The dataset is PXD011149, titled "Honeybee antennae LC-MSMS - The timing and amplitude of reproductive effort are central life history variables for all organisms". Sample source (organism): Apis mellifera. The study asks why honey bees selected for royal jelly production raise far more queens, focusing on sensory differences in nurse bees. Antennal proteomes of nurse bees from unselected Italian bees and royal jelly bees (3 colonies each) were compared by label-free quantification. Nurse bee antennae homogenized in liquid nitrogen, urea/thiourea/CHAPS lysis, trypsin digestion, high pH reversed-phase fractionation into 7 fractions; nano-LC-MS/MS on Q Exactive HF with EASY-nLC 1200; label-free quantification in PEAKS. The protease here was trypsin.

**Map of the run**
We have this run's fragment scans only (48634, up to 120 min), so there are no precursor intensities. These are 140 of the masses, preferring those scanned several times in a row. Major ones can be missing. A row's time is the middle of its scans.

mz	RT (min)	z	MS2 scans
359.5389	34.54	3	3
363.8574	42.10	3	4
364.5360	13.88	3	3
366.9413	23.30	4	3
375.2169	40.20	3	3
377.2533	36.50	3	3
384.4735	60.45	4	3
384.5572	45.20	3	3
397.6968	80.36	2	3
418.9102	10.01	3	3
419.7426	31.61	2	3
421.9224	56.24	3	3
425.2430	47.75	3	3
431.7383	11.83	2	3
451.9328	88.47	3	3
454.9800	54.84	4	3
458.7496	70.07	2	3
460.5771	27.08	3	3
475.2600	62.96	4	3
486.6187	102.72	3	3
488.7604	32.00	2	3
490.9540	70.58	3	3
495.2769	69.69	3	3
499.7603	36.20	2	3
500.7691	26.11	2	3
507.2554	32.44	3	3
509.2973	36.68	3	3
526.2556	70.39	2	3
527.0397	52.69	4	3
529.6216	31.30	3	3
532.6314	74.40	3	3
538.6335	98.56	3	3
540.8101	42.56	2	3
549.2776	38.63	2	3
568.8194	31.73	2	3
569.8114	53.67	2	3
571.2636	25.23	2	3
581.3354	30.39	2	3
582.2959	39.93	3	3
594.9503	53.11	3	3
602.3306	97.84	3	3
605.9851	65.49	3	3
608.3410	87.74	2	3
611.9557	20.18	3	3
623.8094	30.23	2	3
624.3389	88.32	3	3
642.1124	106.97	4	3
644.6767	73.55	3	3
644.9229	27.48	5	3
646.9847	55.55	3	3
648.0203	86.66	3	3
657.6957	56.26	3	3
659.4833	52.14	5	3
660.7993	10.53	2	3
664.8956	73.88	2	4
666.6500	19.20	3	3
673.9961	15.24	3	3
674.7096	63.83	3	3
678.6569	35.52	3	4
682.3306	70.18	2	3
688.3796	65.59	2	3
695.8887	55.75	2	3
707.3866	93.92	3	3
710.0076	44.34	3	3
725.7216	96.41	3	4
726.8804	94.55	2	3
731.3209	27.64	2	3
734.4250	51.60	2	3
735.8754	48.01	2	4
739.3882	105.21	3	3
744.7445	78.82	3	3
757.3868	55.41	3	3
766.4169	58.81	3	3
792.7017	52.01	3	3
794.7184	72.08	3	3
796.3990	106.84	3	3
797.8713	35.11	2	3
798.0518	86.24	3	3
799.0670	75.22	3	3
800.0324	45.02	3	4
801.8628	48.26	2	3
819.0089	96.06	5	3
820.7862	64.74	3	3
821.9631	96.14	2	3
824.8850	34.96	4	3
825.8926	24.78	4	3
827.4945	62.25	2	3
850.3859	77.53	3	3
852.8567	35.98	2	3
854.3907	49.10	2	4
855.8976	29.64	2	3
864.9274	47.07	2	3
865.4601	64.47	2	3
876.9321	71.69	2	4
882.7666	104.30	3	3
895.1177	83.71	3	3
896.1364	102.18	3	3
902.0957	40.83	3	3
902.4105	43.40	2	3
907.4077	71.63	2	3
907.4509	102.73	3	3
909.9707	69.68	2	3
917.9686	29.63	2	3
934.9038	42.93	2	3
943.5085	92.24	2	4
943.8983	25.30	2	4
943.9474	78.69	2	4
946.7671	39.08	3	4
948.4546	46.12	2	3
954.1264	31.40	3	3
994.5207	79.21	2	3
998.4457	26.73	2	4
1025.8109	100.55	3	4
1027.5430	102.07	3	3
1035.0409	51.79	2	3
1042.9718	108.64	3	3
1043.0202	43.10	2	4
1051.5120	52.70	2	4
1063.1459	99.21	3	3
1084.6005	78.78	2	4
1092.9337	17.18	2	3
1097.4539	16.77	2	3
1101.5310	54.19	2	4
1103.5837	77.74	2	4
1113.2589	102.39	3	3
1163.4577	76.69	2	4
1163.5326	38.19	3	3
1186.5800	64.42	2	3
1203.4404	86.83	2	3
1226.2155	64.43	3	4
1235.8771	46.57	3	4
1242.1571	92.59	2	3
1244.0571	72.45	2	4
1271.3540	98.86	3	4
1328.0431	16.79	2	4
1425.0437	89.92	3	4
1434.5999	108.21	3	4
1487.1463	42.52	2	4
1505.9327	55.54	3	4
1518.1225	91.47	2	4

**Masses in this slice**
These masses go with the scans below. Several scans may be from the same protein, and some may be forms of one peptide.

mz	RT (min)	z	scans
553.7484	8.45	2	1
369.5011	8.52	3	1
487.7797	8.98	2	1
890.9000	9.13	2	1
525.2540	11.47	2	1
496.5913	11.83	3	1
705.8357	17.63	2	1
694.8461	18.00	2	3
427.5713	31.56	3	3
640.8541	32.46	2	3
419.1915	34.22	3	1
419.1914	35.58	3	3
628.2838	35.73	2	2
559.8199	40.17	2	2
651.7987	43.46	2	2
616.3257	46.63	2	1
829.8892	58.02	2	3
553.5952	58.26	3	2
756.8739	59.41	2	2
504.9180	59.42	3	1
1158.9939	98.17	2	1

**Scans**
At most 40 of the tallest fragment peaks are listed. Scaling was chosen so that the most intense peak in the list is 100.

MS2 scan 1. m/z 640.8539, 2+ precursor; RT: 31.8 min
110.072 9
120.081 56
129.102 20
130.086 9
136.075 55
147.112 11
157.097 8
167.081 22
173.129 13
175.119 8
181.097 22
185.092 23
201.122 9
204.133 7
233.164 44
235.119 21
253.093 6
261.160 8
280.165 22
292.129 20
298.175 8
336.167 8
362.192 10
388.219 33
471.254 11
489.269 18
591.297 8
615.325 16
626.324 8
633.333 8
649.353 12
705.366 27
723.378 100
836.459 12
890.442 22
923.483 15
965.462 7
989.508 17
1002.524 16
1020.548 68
Putative peptide: FLPSLPHTPSGK
Probability correct: 0.99
Protein: Luciferin 4-monooxygenase isoform X1 (726362, A0A7M7FZS7)
Ion assignments: 723.38: y7; 1020.55: y10; 120.08: imm(F); 233.16: a2; 388.22: y4; 705.37: y7-H2O; 185.09: int. PS; 167.08: int. PS-H2O; 280.17: int. LPS-H2O; 235.12: int. PH; 129.10: y1-H2O; 489.27: y5; 1002.52: y10-H2O; 923.48: y9; 173.13: int. SL-CO; 836.46: y8; 147.11: y1; 471.25: y5-H2O; 362.19: y7²⁺; 201.12: int. SL; 110.07: imm(H); 130.09: y1-NH3; 633.33: int. PSLPHT; 626.32: y6; 298.18: int. LPS; 157.10: int. PS-CO; 336.17: int. PHT; 261.16: b2; 204.13: y2

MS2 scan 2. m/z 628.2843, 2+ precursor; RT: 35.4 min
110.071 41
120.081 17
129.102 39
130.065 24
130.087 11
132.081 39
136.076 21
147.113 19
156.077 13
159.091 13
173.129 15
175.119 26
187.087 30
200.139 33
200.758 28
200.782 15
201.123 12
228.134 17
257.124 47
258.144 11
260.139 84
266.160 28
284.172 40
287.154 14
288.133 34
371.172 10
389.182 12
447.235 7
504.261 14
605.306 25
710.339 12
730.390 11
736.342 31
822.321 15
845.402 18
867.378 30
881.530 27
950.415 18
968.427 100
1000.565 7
Putative peptide: TWTMMTGYHK
Probability correct: 0.99
Protein: Luciferin 4-monooxygenase isoform X1 (726362, A0A7M7FZS7)
Ion assignments: 968.43: y8; 260.14: a2; 110.07: imm(H); 284.17: y2; 129.10: y1-H2O; 288.13: b2; 736.34: y6; 867.38: y7; 266.16: y2-H2O; 605.31: y5; 136.08: imm(Y); 147.11: y1; 950.42: y8-H2O; 504.26: y4; 159.09: imm(W); 389.18: b3; 130.09: y1-NH3; 371.17: b3-H2O; 447.24: y3

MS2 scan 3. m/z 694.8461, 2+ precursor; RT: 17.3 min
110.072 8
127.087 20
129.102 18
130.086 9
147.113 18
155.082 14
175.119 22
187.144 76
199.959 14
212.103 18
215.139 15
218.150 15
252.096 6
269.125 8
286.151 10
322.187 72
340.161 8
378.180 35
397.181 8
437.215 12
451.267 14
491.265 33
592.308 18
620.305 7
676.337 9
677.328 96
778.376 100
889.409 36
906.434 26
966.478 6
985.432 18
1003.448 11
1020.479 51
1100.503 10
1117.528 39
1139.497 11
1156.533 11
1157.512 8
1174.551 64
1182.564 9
Putative peptide: TLGPNQTGELC(cam)AK
Probability correct: 0.99
Protein: Luciferin 4-monooxygenase isoform X1 (726362, A0A7M7FZS7)
Ion assignments: 778.38: y7; 677.33: y6; 187.14: a2; 1174.55: y11; 1020.48: y9; 1117.53: y10; 889.41: y8-NH3; 378.18: y3; 491.27: y4; 906.43: y8; 127.09: int. GP-CO; 147.11: y1; 212.10: int. PN; 129.10: y1-H2O; 215.14: b2; 218.15: y2; 155.08: int. GP; 1003.45: y9-NH3; 1156.53: y11-H2O; 1100.50: y10-NH3; 130.09: y1-NH3; 269.13: int. GPN; 340.16: int. PNQ; 397.18: int. GPNQ; 620.31: y5

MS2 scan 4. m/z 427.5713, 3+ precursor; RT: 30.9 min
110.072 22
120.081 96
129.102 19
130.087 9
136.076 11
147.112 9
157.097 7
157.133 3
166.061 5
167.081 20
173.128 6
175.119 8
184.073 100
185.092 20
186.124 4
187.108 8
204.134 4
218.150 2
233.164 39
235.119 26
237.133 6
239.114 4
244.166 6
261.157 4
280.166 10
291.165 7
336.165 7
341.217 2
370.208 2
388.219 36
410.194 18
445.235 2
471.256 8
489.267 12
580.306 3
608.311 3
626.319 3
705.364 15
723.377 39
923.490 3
Same neutral mass as scan 1, in a different charge state. Shared peaks include scan 1's b2, y1, y2, y4, y5, y6, y7 and y9.
Putative peptide: FLPSLPHTPSGK
Probability correct: 0.99
Protein: Luciferin 4-monooxygenase isoform X1 (726362, A0A7M7FZS7)
Ion assignments: 120.08: imm(F); 233.16: a2; 723.38: y7; 388.22: y4; 235.12: int. PH; 110.07: imm(H); 167.08: int. PS-H2O; 185.09: int. PS; 129.10: y1-H2O; 705.36: y7-H2O; 489.27: y5; 130.09: y1-NH3; 147.11: y1; 471.26: y5-H2O; 187.11: y2-NH3; 157.10: int. PS-CO; 291.17: y3; 336.17: int. PHT; 204.13: y2; 239.11: int. HT; 261.16: b2; 186.12: y2-H2O; 923.49: y9; 626.32: y6; 608.31: y6-H2O; 370.21: y4-H2O

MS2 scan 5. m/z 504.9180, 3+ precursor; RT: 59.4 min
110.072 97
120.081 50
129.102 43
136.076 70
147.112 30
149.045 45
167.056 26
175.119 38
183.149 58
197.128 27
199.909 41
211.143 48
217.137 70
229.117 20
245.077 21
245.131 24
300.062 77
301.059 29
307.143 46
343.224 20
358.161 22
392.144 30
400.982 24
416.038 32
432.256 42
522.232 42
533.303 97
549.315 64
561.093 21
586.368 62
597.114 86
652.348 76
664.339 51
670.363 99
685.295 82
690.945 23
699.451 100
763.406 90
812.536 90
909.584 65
Putative peptide: LDEFLPIYSQC(cam)K
Probability correct: 0.99
Protein: Myosin light chain alkali (LOC410058, A0A7M7LM34)
Ion assignments: 685.30: y5; 136.08: imm(Y); 120.08: imm(F); 307.14: y2; 129.10: y1-H2O; 522.23: y4; 147.11: y1; 358.16: b3; 229.12: b2

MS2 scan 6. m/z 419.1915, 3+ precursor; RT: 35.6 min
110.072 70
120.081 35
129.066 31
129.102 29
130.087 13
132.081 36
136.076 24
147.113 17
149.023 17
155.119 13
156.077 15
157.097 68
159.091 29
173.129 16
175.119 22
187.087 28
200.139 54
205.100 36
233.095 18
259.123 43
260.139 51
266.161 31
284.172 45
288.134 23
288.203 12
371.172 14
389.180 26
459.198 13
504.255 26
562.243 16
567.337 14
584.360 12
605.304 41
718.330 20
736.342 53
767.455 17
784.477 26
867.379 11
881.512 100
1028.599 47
Same neutral mass as scan 2, at another charge and at about the same time. The peaks in common include that scan's b2, b3, y1, y2, y4, y5, y6 and y7.
Putative peptide: TWTMMTGYHK
Probability correct: 0.99
Protein: Luciferin 4-monooxygenase isoform X1 (726362, A0A7M7FZS7)
Ion assignments: 110.07: imm(H); 736.34: y6; 260.14: a2; 284.17: y2; 605.30: y5; 266.16: y2-H2O; 159.09: imm(W); 129.10: y1-H2O; 504.26: y4; 389.18: b3; 136.08: imm(Y); 288.13: b2; 718.33: y6-H2O; 147.11: y1; 371.17: b3-H2O; 130.09: y1-NH3; 459.20: int. TGYH; 867.38: y7

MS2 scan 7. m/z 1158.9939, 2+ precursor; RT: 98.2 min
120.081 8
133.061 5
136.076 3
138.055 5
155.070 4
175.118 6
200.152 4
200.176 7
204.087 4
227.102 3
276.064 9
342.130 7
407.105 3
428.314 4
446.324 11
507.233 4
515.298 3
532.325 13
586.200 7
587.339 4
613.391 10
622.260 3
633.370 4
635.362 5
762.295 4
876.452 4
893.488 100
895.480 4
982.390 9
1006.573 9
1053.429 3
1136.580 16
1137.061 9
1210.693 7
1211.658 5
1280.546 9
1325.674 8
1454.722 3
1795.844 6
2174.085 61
Putative peptide: DC(cam)MDPEDEDGFIPYTPFLR
Probability correct: 0.99
Protein: Myosin light chain alkali (LOC410058, A0A7M7LM34)
Ion assignments: 893.49: y7; 532.33: y4; 1006.57: y8; 276.06: b2; 120.08: imm(F); 1325.67: y11; 342.13: int. DPE; 586.20: int. PEDED; 175.12: y1; 1795.84: y15; 876.45: y7-NH3; 633.37: y5; 1454.72: y12; 407.11: b3; 515.30: y4-NH3; 136.08: imm(Y); 227.10: int. PE

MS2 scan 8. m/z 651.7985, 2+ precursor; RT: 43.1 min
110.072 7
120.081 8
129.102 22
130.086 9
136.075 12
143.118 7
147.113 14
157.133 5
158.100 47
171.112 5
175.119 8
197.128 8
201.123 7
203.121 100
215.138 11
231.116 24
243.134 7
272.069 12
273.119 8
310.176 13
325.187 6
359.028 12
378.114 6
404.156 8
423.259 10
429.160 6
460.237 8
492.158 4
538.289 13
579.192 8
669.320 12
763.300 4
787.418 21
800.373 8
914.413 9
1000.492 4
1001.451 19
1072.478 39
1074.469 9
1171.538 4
Putative peptide: MVASNMMDIYK
Probability correct: 0.99
Protein: Luciferin 4-monooxygenase isoform X1 (726362, A0A7M7FZS7)
Ion assignments: 203.12: a2; 1072.48: y9; 231.12: b2; 129.10: y1-H2O; 1001.45: y8; 147.11: y1; 310.18: y2; 538.29: y4; 136.08: imm(Y); 669.32: y5; 423.26: y3; 914.41: y7; 130.09: y1-NH3; 800.37: y6; 273.12: int. ASN; 143.12: int. VA-CO; 378.11: int. MMD; 171.11: int. VA; 492.16: int. NMMD; 1171.54: y10

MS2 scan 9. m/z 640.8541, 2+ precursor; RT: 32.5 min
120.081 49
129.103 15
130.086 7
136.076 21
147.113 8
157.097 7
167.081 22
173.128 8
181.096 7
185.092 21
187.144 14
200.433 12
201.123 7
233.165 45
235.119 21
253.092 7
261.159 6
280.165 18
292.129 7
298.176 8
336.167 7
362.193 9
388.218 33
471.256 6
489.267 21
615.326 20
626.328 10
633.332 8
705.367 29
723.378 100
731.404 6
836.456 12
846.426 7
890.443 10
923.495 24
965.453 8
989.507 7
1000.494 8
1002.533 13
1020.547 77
Same precursor as scan 1. Recurring here: scan 1's y4, y5, y6, y7, y7²⁺, y8, y9 and y10.
Putative peptide: FLPSLPHTPSGK
Probability correct: 0.99
Protein: Luciferin 4-monooxygenase isoform X1 (726362, A0A7M7FZS7)
Ion assignments: 723.38: y7; 1020.55: y10; 120.08: imm(F); 233.17: a2; 388.22: y4; 705.37: y7-H2O; 923.50: y9; 167.08: int. PS-H2O; 235.12: int. PH; 185.09: int. PS; 489.27: y5; 280.17: int. LPS-H2O; 129.10: y1-H2O; 1002.53: y10-H2O; 836.46: y8; 626.33: y6; 362.19: y7²⁺; 147.11: y1; 173.13: int. SL-CO; 298.18: int. LPS; 633.33: int. PSLPHT; 157.10: int. PS-CO; 336.17: int. PHT; 201.12: int. SL; 130.09: y1-NH3; 471.26: y5-H2O; 261.16: b2

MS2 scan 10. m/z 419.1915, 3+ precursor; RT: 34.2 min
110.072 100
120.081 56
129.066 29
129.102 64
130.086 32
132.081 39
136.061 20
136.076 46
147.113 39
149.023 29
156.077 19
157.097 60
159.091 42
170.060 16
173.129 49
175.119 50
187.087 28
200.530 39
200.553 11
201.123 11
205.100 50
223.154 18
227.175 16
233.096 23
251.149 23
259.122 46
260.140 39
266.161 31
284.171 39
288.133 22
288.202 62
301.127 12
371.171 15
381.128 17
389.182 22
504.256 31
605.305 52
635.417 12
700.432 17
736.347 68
The same precursor as scan 6. Shared peaks include that scan's b2, b3, y1, y2, y4, y5 and y6.
Putative peptide: TWTMMTGYHK
Probability correct: 0.99
Protein: Luciferin 4-monooxygenase isoform X1 (726362, A0A7M7FZS7)
Ion assignments: 110.07: imm(H); 736.35: y6; 129.10: y1-H2O; 605.31: y5; 136.08: imm(Y); 159.09: imm(W); 260.14: a2; 147.11: y1; 284.17: y2; 130.09: y1-NH3; 266.16: y2-H2O; 504.26: y4; 389.18: b3; 288.13: b2; 371.17: b3-H2O

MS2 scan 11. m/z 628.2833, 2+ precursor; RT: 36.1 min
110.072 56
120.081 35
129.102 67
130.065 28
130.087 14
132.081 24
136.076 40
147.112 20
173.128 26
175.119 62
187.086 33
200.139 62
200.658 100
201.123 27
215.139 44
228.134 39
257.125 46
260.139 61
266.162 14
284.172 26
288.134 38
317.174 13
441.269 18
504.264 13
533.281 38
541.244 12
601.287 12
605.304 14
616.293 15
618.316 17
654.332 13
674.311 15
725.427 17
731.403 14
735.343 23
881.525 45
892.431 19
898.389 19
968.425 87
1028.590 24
The same neutral mass as scan 6, in a different charge state. The peaks in common include that scan's b2, y1, y2, y4 and y5.
Putative peptide: TWTMMTGYHK
Probability correct: 0.99
Protein: Luciferin 4-monooxygenase isoform X1 (726362, A0A7M7FZS7)
Ion assignments: 968.43: y8; 129.10: y1-H2O; 260.14: a2; 110.07: imm(H); 136.08: imm(Y); 288.13: b2; 284.17: y2; 147.11: y1; 605.30: y5; 130.09: y1-NH3; 266.16: y2-H2O; 504.26: y4

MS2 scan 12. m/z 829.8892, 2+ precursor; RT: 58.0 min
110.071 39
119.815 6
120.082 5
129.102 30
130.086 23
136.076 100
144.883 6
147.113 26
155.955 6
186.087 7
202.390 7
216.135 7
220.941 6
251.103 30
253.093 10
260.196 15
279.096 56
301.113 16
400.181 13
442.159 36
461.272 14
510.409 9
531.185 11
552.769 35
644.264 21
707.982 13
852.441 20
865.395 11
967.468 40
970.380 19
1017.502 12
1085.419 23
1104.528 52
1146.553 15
Putative peptide: YDYLHDYDISNLK
Probability correct: 0.99
Protein: Luciferin 4-monooxygenase isoform X1 (726362, A0A7M7FZS7)
Ion assignments: 136.08: imm(Y); 279.10: b2; 1104.53: y9; 967.47: y8; 110.07: imm(H); 442.16: b3; 552.77: y9²⁺; 129.10: y1-H2O; 251.10: a2; 147.11: y1; 130.09: y1-NH3; 1085.42: b8; 852.44: y7; 970.38: b7; 260.20: y2; 461.27: y4; 531.19: int. HDYD; 253.09: int. HD

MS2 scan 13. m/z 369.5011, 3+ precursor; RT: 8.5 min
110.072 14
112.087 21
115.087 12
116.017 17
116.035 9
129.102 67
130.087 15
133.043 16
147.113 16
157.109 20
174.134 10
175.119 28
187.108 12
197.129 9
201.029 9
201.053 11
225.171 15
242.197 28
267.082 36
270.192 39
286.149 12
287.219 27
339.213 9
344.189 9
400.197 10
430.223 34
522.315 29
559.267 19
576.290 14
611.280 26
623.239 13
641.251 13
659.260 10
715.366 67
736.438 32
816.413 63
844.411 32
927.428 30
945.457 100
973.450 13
Putative peptide: RLC(cam)EREED
Probability correct: 0.99
Protein: Myosin light chain alkali (LOC410058, A0A7M7LM34)
Ion assignments: 945.46: a7; 715.37: b5; 816.41: a6; 270.19: b2; 430.22: b3; 844.41: b6; 242.20: a2; 112.09: imm(R-NH3); 559.27: b4; 133.04: imm(C(cam)); 973.45: b7; 659.26: y5-H2O; 116.04: y1-H2O

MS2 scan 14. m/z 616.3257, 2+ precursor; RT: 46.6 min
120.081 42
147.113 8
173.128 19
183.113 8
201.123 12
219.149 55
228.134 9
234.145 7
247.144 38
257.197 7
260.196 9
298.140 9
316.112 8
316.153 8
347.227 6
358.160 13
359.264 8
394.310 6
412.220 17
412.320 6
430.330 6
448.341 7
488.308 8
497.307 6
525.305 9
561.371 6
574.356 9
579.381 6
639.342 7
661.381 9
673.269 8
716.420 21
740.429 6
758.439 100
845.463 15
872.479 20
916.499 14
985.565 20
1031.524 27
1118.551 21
Putative peptide: LSDAEVEEVLK
Probability correct: 0.99
Protein: Myosin light chain alkali (LOC410058, A0A7M7LM34)
Ion assignments: 1031.52: y9; 1118.55: y10; 716.42: y6; 173.13: a2; 845.46: y7; 916.50: y8; 358.16: int. EVE; 201.12: b2; 260.20: y2; 298.14: b3-H2O; 488.31: y4; 147.11: y1; 316.15: b3; 183.11: b2-H2O; 316.11: int. DAE; 359.26: y3
Likely co-fragmented peptide: FVINPSGGLISK, charge 2, m/z 616.36; its peaks: 234.15: y2; 247.14: b2; 347.23: y3; 574.36: y6; 758.44: y8; 872.48: y9; 985.57: y10

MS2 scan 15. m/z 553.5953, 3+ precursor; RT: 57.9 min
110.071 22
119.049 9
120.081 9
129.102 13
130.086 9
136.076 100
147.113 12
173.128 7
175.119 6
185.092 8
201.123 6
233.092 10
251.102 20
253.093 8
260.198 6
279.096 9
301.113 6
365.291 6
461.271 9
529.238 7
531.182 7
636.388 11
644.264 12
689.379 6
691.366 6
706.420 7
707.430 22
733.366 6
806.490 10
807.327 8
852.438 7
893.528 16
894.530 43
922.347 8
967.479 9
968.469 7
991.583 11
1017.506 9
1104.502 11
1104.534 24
The same neutral mass as scan 12, at another charge and at about the same time. Shared peaks include that scan's b2, y1, y2, y4, y7, y8 and y9.
Putative peptide: YDYLHDYDISNLK
Probability correct: 0.99
Protein: Luciferin 4-monooxygenase isoform X1 (726362, A0A7M7FZS7)
Ion assignments: 136.08: imm(Y); 1104.53: y9; 110.07: imm(H); 251.10: a2; 129.10: y1-H2O; 147.11: y1; 279.10: b2; 967.48: y8; 461.27: y4; 130.09: y1-NH3; 253.09: int. HD; 807.33: b6; 531.18: int. HDYD; 529.24: int. DYLH; 852.44: y7; 173.13: int. IS-CO; 260.20: y2; 689.38: y6; 201.12: int. IS

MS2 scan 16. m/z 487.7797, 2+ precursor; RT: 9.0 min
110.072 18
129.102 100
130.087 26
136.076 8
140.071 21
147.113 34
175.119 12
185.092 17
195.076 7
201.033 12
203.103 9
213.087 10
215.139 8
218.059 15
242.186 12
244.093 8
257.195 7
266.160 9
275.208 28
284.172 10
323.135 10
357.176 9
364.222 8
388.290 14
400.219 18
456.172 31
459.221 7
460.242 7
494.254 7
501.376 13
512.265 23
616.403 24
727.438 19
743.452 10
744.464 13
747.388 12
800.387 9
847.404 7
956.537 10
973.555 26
Putative peptide: ETQDIIKK
Probability correct: 0.99
Protein: Luciferin 4-monooxygenase isoform X1 (726362, A0A7M7FZS7)
Ion assignments: 129.10: y1-H2O; 147.11: y1; 456.17: b4-H2O; 275.21: y2; 130.09: y1-NH3; 616.40: y5; 727.44: y6-NH3; 388.29: y3; 501.38: y4; 744.46: y6; 213.09: b2-H2O; 357.18: int. QDI; 203.10: a2; 364.22: y6-NH3²⁺; 257.20: y2-H2O

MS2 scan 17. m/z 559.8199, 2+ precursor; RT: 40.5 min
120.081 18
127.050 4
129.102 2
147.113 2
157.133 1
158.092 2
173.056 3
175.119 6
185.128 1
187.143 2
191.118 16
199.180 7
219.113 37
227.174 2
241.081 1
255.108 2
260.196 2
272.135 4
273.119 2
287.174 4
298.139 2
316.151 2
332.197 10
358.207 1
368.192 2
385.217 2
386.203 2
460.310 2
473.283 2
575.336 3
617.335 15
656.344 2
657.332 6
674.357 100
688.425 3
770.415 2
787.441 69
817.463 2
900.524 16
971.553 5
Putative peptide: FAIIGGSALNR
Probability correct: 0.99
Protein: Luciferin 4-monooxygenase isoform X1 (726362, A0A7M7FZS7)
Ion assignments: 674.36: y7; 787.44: y8; 219.11: b2; 120.08: imm(F); 191.12: a2; 900.52: y9; 617.34: y6; 332.20: b3; 199.18: int. II-CO; 175.12: y1; 657.33: y7-NH3; 971.55: y10; 272.14: y2-NH3; 770.42: y8-NH3; 386.20: int. SALN; 385.22: y3-NH3; 273.12: int. GGSA; 656.34: y7-H2O; 473.28: y4; 227.17: int. II; 158.09: y1-NH3; 185.13: int. AI; 157.13: int. AI-CO
Likely co-fragmented peptide: GDEELDSLIK, charge 2, m/z 559.78; its peaks: 147.11: y1; 173.06: b2; 260.20: y2; 460.31: y4; 575.34: y5; 688.43: y6; 817.46: y7

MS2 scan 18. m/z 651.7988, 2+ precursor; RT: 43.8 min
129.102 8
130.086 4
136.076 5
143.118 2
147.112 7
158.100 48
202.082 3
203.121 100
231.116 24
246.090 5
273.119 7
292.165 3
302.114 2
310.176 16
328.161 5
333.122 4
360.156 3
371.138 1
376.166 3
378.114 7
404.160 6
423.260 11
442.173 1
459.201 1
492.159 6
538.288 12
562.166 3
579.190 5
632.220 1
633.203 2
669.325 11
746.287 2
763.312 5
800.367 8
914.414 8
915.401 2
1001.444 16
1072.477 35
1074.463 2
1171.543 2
Same precursor as scan 8. Recurring here: that scan's y3, y4, y5, y6, y7, y8, y9 and y10.
Putative peptide: MVASNMMDIYK
Probability correct: 0.99
Protein: Luciferin 4-monooxygenase isoform X1 (726362, A0A7M7FZS7)
Ion assignments: 203.12: a2; 1072.48: y9; 231.12: b2; 1001.44: y8; 310.18: y2; 538.29: y4; 423.26: y3; 669.33: y5; 914.41: y7; 800.37: y6; 129.10: y1-H2O; 273.12: int. ASN; 378.11: int. MMD; 147.11: y1; 492.16: int. NMMD; 404.16: int. ASNM; 136.08: imm(Y); 246.09: int. NM; 333.12: int. SNM; 130.09: y1-NH3; 360.16: int. MDI; 202.08: int. SN; 292.17: y2-H2O; 1171.54: y10

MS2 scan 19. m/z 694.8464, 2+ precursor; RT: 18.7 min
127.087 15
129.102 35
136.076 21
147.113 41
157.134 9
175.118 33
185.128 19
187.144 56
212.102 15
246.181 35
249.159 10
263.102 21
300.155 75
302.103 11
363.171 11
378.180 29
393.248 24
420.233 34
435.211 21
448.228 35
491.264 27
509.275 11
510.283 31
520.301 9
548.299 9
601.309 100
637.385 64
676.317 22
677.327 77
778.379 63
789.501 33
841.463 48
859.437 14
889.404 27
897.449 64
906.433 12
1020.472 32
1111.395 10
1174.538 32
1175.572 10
Same precursor as scan 3. Recurring here: that scan's y1, y3, y4, y6, y7, y8, y9 and y11.
Putative peptide: TLGPNQTGELC(cam)AK
Probability correct: 0.99
Protein: Luciferin 4-monooxygenase isoform X1 (726362, A0A7M7FZS7)
Ion assignments: 677.33: y6; 300.16: int. GEL; 778.38: y7; 187.14: a2; 147.11: y1; 129.10: y1-H2O; 1020.47: y9; 1174.54: y11; 378.18: y3; 889.40: y8-NH3; 491.26: y4; 906.43: y8

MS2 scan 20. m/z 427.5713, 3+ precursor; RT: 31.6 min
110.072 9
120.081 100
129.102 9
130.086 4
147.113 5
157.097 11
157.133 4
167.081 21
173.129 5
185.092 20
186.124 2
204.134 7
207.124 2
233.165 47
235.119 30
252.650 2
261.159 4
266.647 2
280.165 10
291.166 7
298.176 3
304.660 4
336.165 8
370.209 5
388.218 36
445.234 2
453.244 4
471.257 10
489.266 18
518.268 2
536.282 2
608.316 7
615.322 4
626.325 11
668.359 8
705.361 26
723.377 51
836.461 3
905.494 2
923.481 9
Same precursor as scan 4. The peaks in common include scan 4's b2, y1, y2, y3, y4, y5, y6 and y7.
Putative peptide: FLPSLPHTPSGK
Probability correct: 0.99
Protein: Luciferin 4-monooxygenase isoform X1 (726362, A0A7M7FZS7)
Ion assignments: 120.08: imm(F); 723.38: y7; 233.17: a2; 388.22: y4; 235.12: int. PH; 705.36: y7-H2O; 167.08: int. PS-H2O; 185.09: int. PS; 489.27: y5; 157.10: int. PS-CO; 626.33: y6; 471.26: y5-H2O; 280.17: int. LPS-H2O; 110.07: imm(H); 129.10: y1-H2O; 336.17: int. PHT; 291.17: y3; 608.32: y6-H2O; 204.13: y2; 370.21: y4-H2O; 147.11: y1; 130.09: y1-NH3; 304.66: y6-H2O²⁺; 261.16: b2; 453.24: y9-H2O²⁺; 298.18: int. LPS; 836.46: y8; 186.12: y2-H2O; 207.12: int. PH-CO

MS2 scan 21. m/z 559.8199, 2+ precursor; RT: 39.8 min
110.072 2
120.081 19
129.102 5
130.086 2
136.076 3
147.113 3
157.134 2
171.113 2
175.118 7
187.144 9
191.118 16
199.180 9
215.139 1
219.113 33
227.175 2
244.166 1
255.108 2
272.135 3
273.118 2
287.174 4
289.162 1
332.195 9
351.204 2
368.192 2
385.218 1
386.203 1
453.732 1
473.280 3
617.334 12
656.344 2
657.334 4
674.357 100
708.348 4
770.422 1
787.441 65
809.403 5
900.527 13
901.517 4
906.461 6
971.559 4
Same precursor as scan 17. Recurring here: scan 17's b3, y1, y4, y6, y7, y8, y9 and y10.
Putative peptide: FAIIGGSALNR
Probability correct: 0.99
Protein: Luciferin 4-monooxygenase isoform X1 (726362, A0A7M7FZS7)
Ion assignments: 674.36: y7; 787.44: y8; 219.11: b2; 120.08: imm(F); 191.12: a2; 900.53: y9; 617.33: y6; 332.20: b3; 199.18: int. II-CO; 175.12: y1; 971.56: y10; 657.33: y7-NH3; 272.14: y2-NH3; 473.28: y4; 171.11: int. IG; 227.18: int. II; 273.12: int. GGSA; 656.34: y7-H2O; 770.42: y8-NH3; 386.20: int. SALN; 289.16: y2; 385.22: y3-NH3

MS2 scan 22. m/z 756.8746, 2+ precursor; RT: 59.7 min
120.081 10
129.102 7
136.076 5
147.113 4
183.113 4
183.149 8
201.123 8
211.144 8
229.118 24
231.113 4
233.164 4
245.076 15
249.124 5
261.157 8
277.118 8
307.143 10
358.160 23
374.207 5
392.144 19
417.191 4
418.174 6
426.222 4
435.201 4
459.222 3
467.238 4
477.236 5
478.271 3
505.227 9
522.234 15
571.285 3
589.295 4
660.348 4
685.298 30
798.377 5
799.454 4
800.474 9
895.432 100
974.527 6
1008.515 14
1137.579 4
Same neutral mass as scan 5, in a different charge state and at about the same time. Recurring here: that scan's b2, b3, y1, y2, y4 and y5.
Putative peptide: LDEFLPIYSQC(cam)K
Probability correct: 0.99
Protein: Myosin light chain alkali (LOC410058, A0A7M7LM34)
Ion assignments: 895.43: y7; 685.30: y5; 229.12: b2; 358.16: b3; 392.14: int. DEF; 245.08: int. DE; 522.23: y4; 1008.52: y8; 307.14: y2; 120.08: imm(F); 505.23: b4; 261.16: int. FL; 211.14: int. LP; 201.12: a2; 183.15: int. LP-CO; 277.12: int. EF; 129.10: y1-H2O; 418.17: y3-NH3; 136.08: imm(Y); 374.21: int. PIY; 798.38: y6; 249.12: int. EF-CO; 477.24: a4; 233.16: int. FL-CO; 1137.58: y9-H2O; 589.30: int. PIYSQ; 435.20: y3; 417.19: y3-H2O; 147.11: y1

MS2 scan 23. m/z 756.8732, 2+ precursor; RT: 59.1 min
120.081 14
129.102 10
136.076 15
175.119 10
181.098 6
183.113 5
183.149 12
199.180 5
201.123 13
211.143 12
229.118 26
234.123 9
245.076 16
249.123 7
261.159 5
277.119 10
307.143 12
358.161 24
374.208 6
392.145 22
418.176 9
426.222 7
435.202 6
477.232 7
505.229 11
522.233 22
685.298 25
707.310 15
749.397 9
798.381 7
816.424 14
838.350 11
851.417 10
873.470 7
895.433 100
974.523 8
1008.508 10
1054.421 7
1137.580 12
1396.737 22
The same neutral mass as scan 5, at another charge and at about the same time. Shared peaks include scan 5's b2, b3, y2, y4 and y5.
Putative peptide: LDEFLPIYSQC(cam)K
Probability correct: 0.99
Protein: Myosin light chain alkali (LOC410058, A0A7M7LM34)
Ion assignments: 895.43: y7; 229.12: b2; 685.30: y5; 358.16: b3; 392.15: int. DEF; 522.23: y4; 245.08: int. DE; 136.08: imm(Y); 120.08: imm(F); 201.12: a2; 1137.58: y9-H2O; 307.14: y2; 183.15: int. LP-CO; 211.14: int. LP; 505.23: b4; 277.12: int. EF; 129.10: y1-H2O; 1008.51: y8; 418.18: y3-NH3; 477.23: a4; 798.38: y6; 249.12: int. EF-CO; 374.21: int. PIY; 435.20: y3; 261.16: int. FL

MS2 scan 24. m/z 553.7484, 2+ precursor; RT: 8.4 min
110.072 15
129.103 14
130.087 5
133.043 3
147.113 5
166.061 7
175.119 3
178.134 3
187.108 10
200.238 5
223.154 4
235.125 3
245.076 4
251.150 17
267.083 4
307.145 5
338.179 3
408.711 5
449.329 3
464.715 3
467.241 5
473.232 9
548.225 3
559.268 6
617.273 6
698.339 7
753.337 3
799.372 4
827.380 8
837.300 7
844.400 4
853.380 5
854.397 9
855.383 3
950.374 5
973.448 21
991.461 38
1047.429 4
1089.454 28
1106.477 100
The same neutral mass as scan 13, in a different charge state and at about the same time. Shared peaks include that scan's b4, b6 and b7.
Putative peptide: RLC(cam)EREED
Probability correct: 0.99
Protein: Myosin light chain alkali (LOC410058, A0A7M7LM34)
Ion assignments: 1106.48: precursor; 973.45: b7; 827.38: b6-NH3; 837.30: y6; 698.34: b5-NH3; 559.27: b4; 950.37: y7; 844.40: b6; 245.08: y2-H2O; 548.23: y4; 133.04: imm(C(cam))

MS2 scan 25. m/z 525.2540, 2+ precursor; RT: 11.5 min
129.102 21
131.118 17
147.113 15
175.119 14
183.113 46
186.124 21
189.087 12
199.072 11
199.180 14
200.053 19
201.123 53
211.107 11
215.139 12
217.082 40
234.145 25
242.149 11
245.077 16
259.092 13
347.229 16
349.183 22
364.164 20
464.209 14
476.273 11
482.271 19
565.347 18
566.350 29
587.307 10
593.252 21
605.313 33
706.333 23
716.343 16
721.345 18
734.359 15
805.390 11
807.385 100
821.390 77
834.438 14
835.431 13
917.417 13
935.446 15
Putative peptide: EVSEEELSK
Probability correct: 0.99
Protein: Luciferin 4-monooxygenase isoform X1 (726362, A0A7M7FZS7)
Ion assignments: 821.39: y7; 201.12: a2; 605.31: y5; 234.15: y2; 129.10: y1-H2O; 347.23: y3; 716.34: y6-H2O; 147.11: y1; 734.36: y6; 476.27: y4; 211.11: b2-H2O; 587.31: y5-H2O
Likely co-fragmented peptide: IQTLEDSSR, charge 2, m/z 524.77; its peaks: 175.12: y1; 242.15: b2; 349.18: y3; 464.21: y4; 593.25: y5; 706.33: y6; 807.39: y7; 935.45: y8

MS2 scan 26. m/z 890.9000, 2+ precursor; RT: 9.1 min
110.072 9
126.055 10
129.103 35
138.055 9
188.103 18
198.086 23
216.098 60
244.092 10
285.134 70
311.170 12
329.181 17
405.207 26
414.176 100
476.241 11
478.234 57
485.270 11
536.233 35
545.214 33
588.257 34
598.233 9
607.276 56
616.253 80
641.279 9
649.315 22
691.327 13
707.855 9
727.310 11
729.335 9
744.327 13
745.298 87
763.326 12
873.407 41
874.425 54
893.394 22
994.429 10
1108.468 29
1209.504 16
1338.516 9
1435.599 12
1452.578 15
Putative peptide: NTINETNTSDNTASGNK
Probability correct: 0.99
Protein: non-specific serine/threonine protein kinase (413462, A0A7M7R9M6)
Ion assignments: 216.10: b2; 129.10: y1-H2O; 1108.47: y11; 405.21: y4; 198.09: b2-H2O; 893.39: y9; 188.10: a2; 329.18: b3; 1209.50: y12; 691.33: y7; 1435.60: y14-NH3; 311.17: b3-H2O; 476.24: y5; 994.43: y10

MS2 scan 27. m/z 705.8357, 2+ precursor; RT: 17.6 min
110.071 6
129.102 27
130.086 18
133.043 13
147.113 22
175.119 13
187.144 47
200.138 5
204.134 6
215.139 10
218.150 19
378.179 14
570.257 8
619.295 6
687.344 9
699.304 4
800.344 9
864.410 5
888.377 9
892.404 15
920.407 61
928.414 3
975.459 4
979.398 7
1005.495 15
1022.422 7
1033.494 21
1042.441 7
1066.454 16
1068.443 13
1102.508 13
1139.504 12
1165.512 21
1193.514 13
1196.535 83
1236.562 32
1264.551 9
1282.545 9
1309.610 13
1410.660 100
Against scan 19, this peptide measures about 21.98 Da heavier. The peaks in common include scan 19's y1 and y3. Shifted by that mass: that scan's y6 to 699.30, y7 to 800.34, y8 to 928.41, y9 to 1042.44, y11 to 1196.54.
Putative peptide: TLGPNQTGELC(cam)AK with a sodium ion in place of a proton (+21.982 Da) (unlocalised)
Probability correct: 0.90
Protein: Luciferin 4-monooxygenase isoform X1 (726362, A0A7M7FZS7)
Ion assignments: 1410.66: precursor; 1196.54: y11; 920.41: b9; 187.14: a2; 1236.56: a12; 129.10: y1-H2O; 147.11: y1; 1033.49: b10; 218.15: y2; 130.09: y1-NH3; 1005.50: a10; 892.40: a9; 378.18: y3; 133.04: imm(C(cam)); 1193.51: b11; 1309.61: y12; 1139.50: y10; 215.14: b2; 800.34: y7; 1264.55: b12; 570.26: y10²⁺; 1042.44: y9; 200.14: y2-H2O; 699.30: y6; 928.41: y8

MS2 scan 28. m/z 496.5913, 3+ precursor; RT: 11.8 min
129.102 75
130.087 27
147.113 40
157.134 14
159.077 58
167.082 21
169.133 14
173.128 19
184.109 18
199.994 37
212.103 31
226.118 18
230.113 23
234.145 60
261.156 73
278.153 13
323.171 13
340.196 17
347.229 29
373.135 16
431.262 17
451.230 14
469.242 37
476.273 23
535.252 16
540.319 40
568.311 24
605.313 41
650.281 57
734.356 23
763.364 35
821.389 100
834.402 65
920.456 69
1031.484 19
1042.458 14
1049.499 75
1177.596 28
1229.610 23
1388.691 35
Relative to scan 25, the neutral mass is about 438.26 Da heavier. Recurring here: scan 25's y1, y2, y3, y4, y5, y6 and y7.
Putative peptide: VPNKEVSEEELSK
Probability correct: 0.99
Protein: Luciferin 4-monooxygenase isoform X1 (726362, A0A7M7FZS7)
Ion assignments: 821.39: y7; 1049.50: y9; 129.10: y1-H2O; 920.46: y8; 234.15: y2; 605.31: y5; 147.11: y1; 469.24: int. PNKE; 1388.69: y12; 212.10: int. PN; 347.23: y3; 1177.60: y10; 130.09: y1-NH3; 568.31: b5; 734.36: y6; 476.27: y4; 1031.48: y9-H2O; 184.11: int. PN-CO; 340.20: int. PNK; 169.13: a2

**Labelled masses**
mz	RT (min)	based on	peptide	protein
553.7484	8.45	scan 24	RLC(cam)EREED	Myosin light chain alkali (A0A7M7LM34)
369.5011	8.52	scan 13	RLC(cam)EREED	Myosin light chain alkali (A0A7M7LM34)
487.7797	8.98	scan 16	ETQDIIKK	Luciferin 4-monooxygenase isoform X1 (A0A7M7FZS7)
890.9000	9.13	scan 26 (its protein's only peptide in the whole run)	NTINETNTSDNTASGNK	non-specific serine/threonine protein kinase (A0A7M7R9M6) (rests on one peptide)
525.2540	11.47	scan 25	EVSEEELSK	Luciferin 4-monooxygenase isoform X1 (A0A7M7FZS7)
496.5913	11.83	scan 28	VPNKEVSEEELSK	Luciferin 4-monooxygenase isoform X1 (A0A7M7FZS7)
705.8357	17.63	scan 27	TLGPNQTGELC(cam)AK + a sodium ion in place of a proton (+21.982 Da) (site open)	Luciferin 4-monooxygenase isoform X1 (A0A7M7FZS7)
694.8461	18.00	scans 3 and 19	TLGPNQTGELC(cam)AK	Luciferin 4-monooxygenase isoform X1 (A0A7M7FZS7)
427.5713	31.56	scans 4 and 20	FLPSLPHTPSGK	Luciferin 4-monooxygenase isoform X1 (A0A7M7FZS7)
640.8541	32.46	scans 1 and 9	FLPSLPHTPSGK	Luciferin 4-monooxygenase isoform X1 (A0A7M7FZS7)
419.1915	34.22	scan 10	TWTMMTGYHK	Luciferin 4-monooxygenase isoform X1 (A0A7M7FZS7)
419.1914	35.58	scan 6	TWTMMTGYHK	Luciferin 4-monooxygenase isoform X1 (A0A7M7FZS7)
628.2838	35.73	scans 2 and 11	TWTMMTGYHK	Luciferin 4-monooxygenase isoform X1 (A0A7M7FZS7)
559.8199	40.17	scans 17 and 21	FAIIGGSALNR	Luciferin 4-monooxygenase isoform X1 (A0A7M7FZS7)
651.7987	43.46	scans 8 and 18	MVASNMMDIYK	Luciferin 4-monooxygenase isoform X1 (A0A7M7FZS7)
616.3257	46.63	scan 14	LSDAEVEEVLK	Myosin light chain alkali (A0A7M7LM34)
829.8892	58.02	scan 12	YDYLHDYDISNLK	Luciferin 4-monooxygenase isoform X1 (A0A7M7FZS7)
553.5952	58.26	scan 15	YDYLHDYDISNLK	Luciferin 4-monooxygenase isoform X1 (A0A7M7FZS7)
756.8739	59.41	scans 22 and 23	LDEFLPIYSQC(cam)K	Myosin light chain alkali (A0A7M7LM34)
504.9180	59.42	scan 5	LDEFLPIYSQC(cam)K	Myosin light chain alkali (A0A7M7LM34)
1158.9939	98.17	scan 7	DC(cam)MDPEDEDGFIPYTPFLR	Myosin light chain alkali (A0A7M7LM34)

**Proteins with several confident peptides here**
- Scans 1, 2, 3, 4, 6, 8, 9, 10, 11, 12, 15, 16, 17, 18, 19, 20, 21, 25, 27 and 28: 9 peptides of Luciferin 4-monooxygenase isoform X1 (726362, A0A7M7FZS7). These scans cover residues 301-332, 383-405, 490-513 and 520-531 of its 547 residues.
- Scans 5, 7, 13, 14, 22, 23 and 24: 4 peptides of Myosin light chain alkali (LOC410058, A0A7M7LM34). These scans cover residues 64-75 and 117-154 of its 154 residues.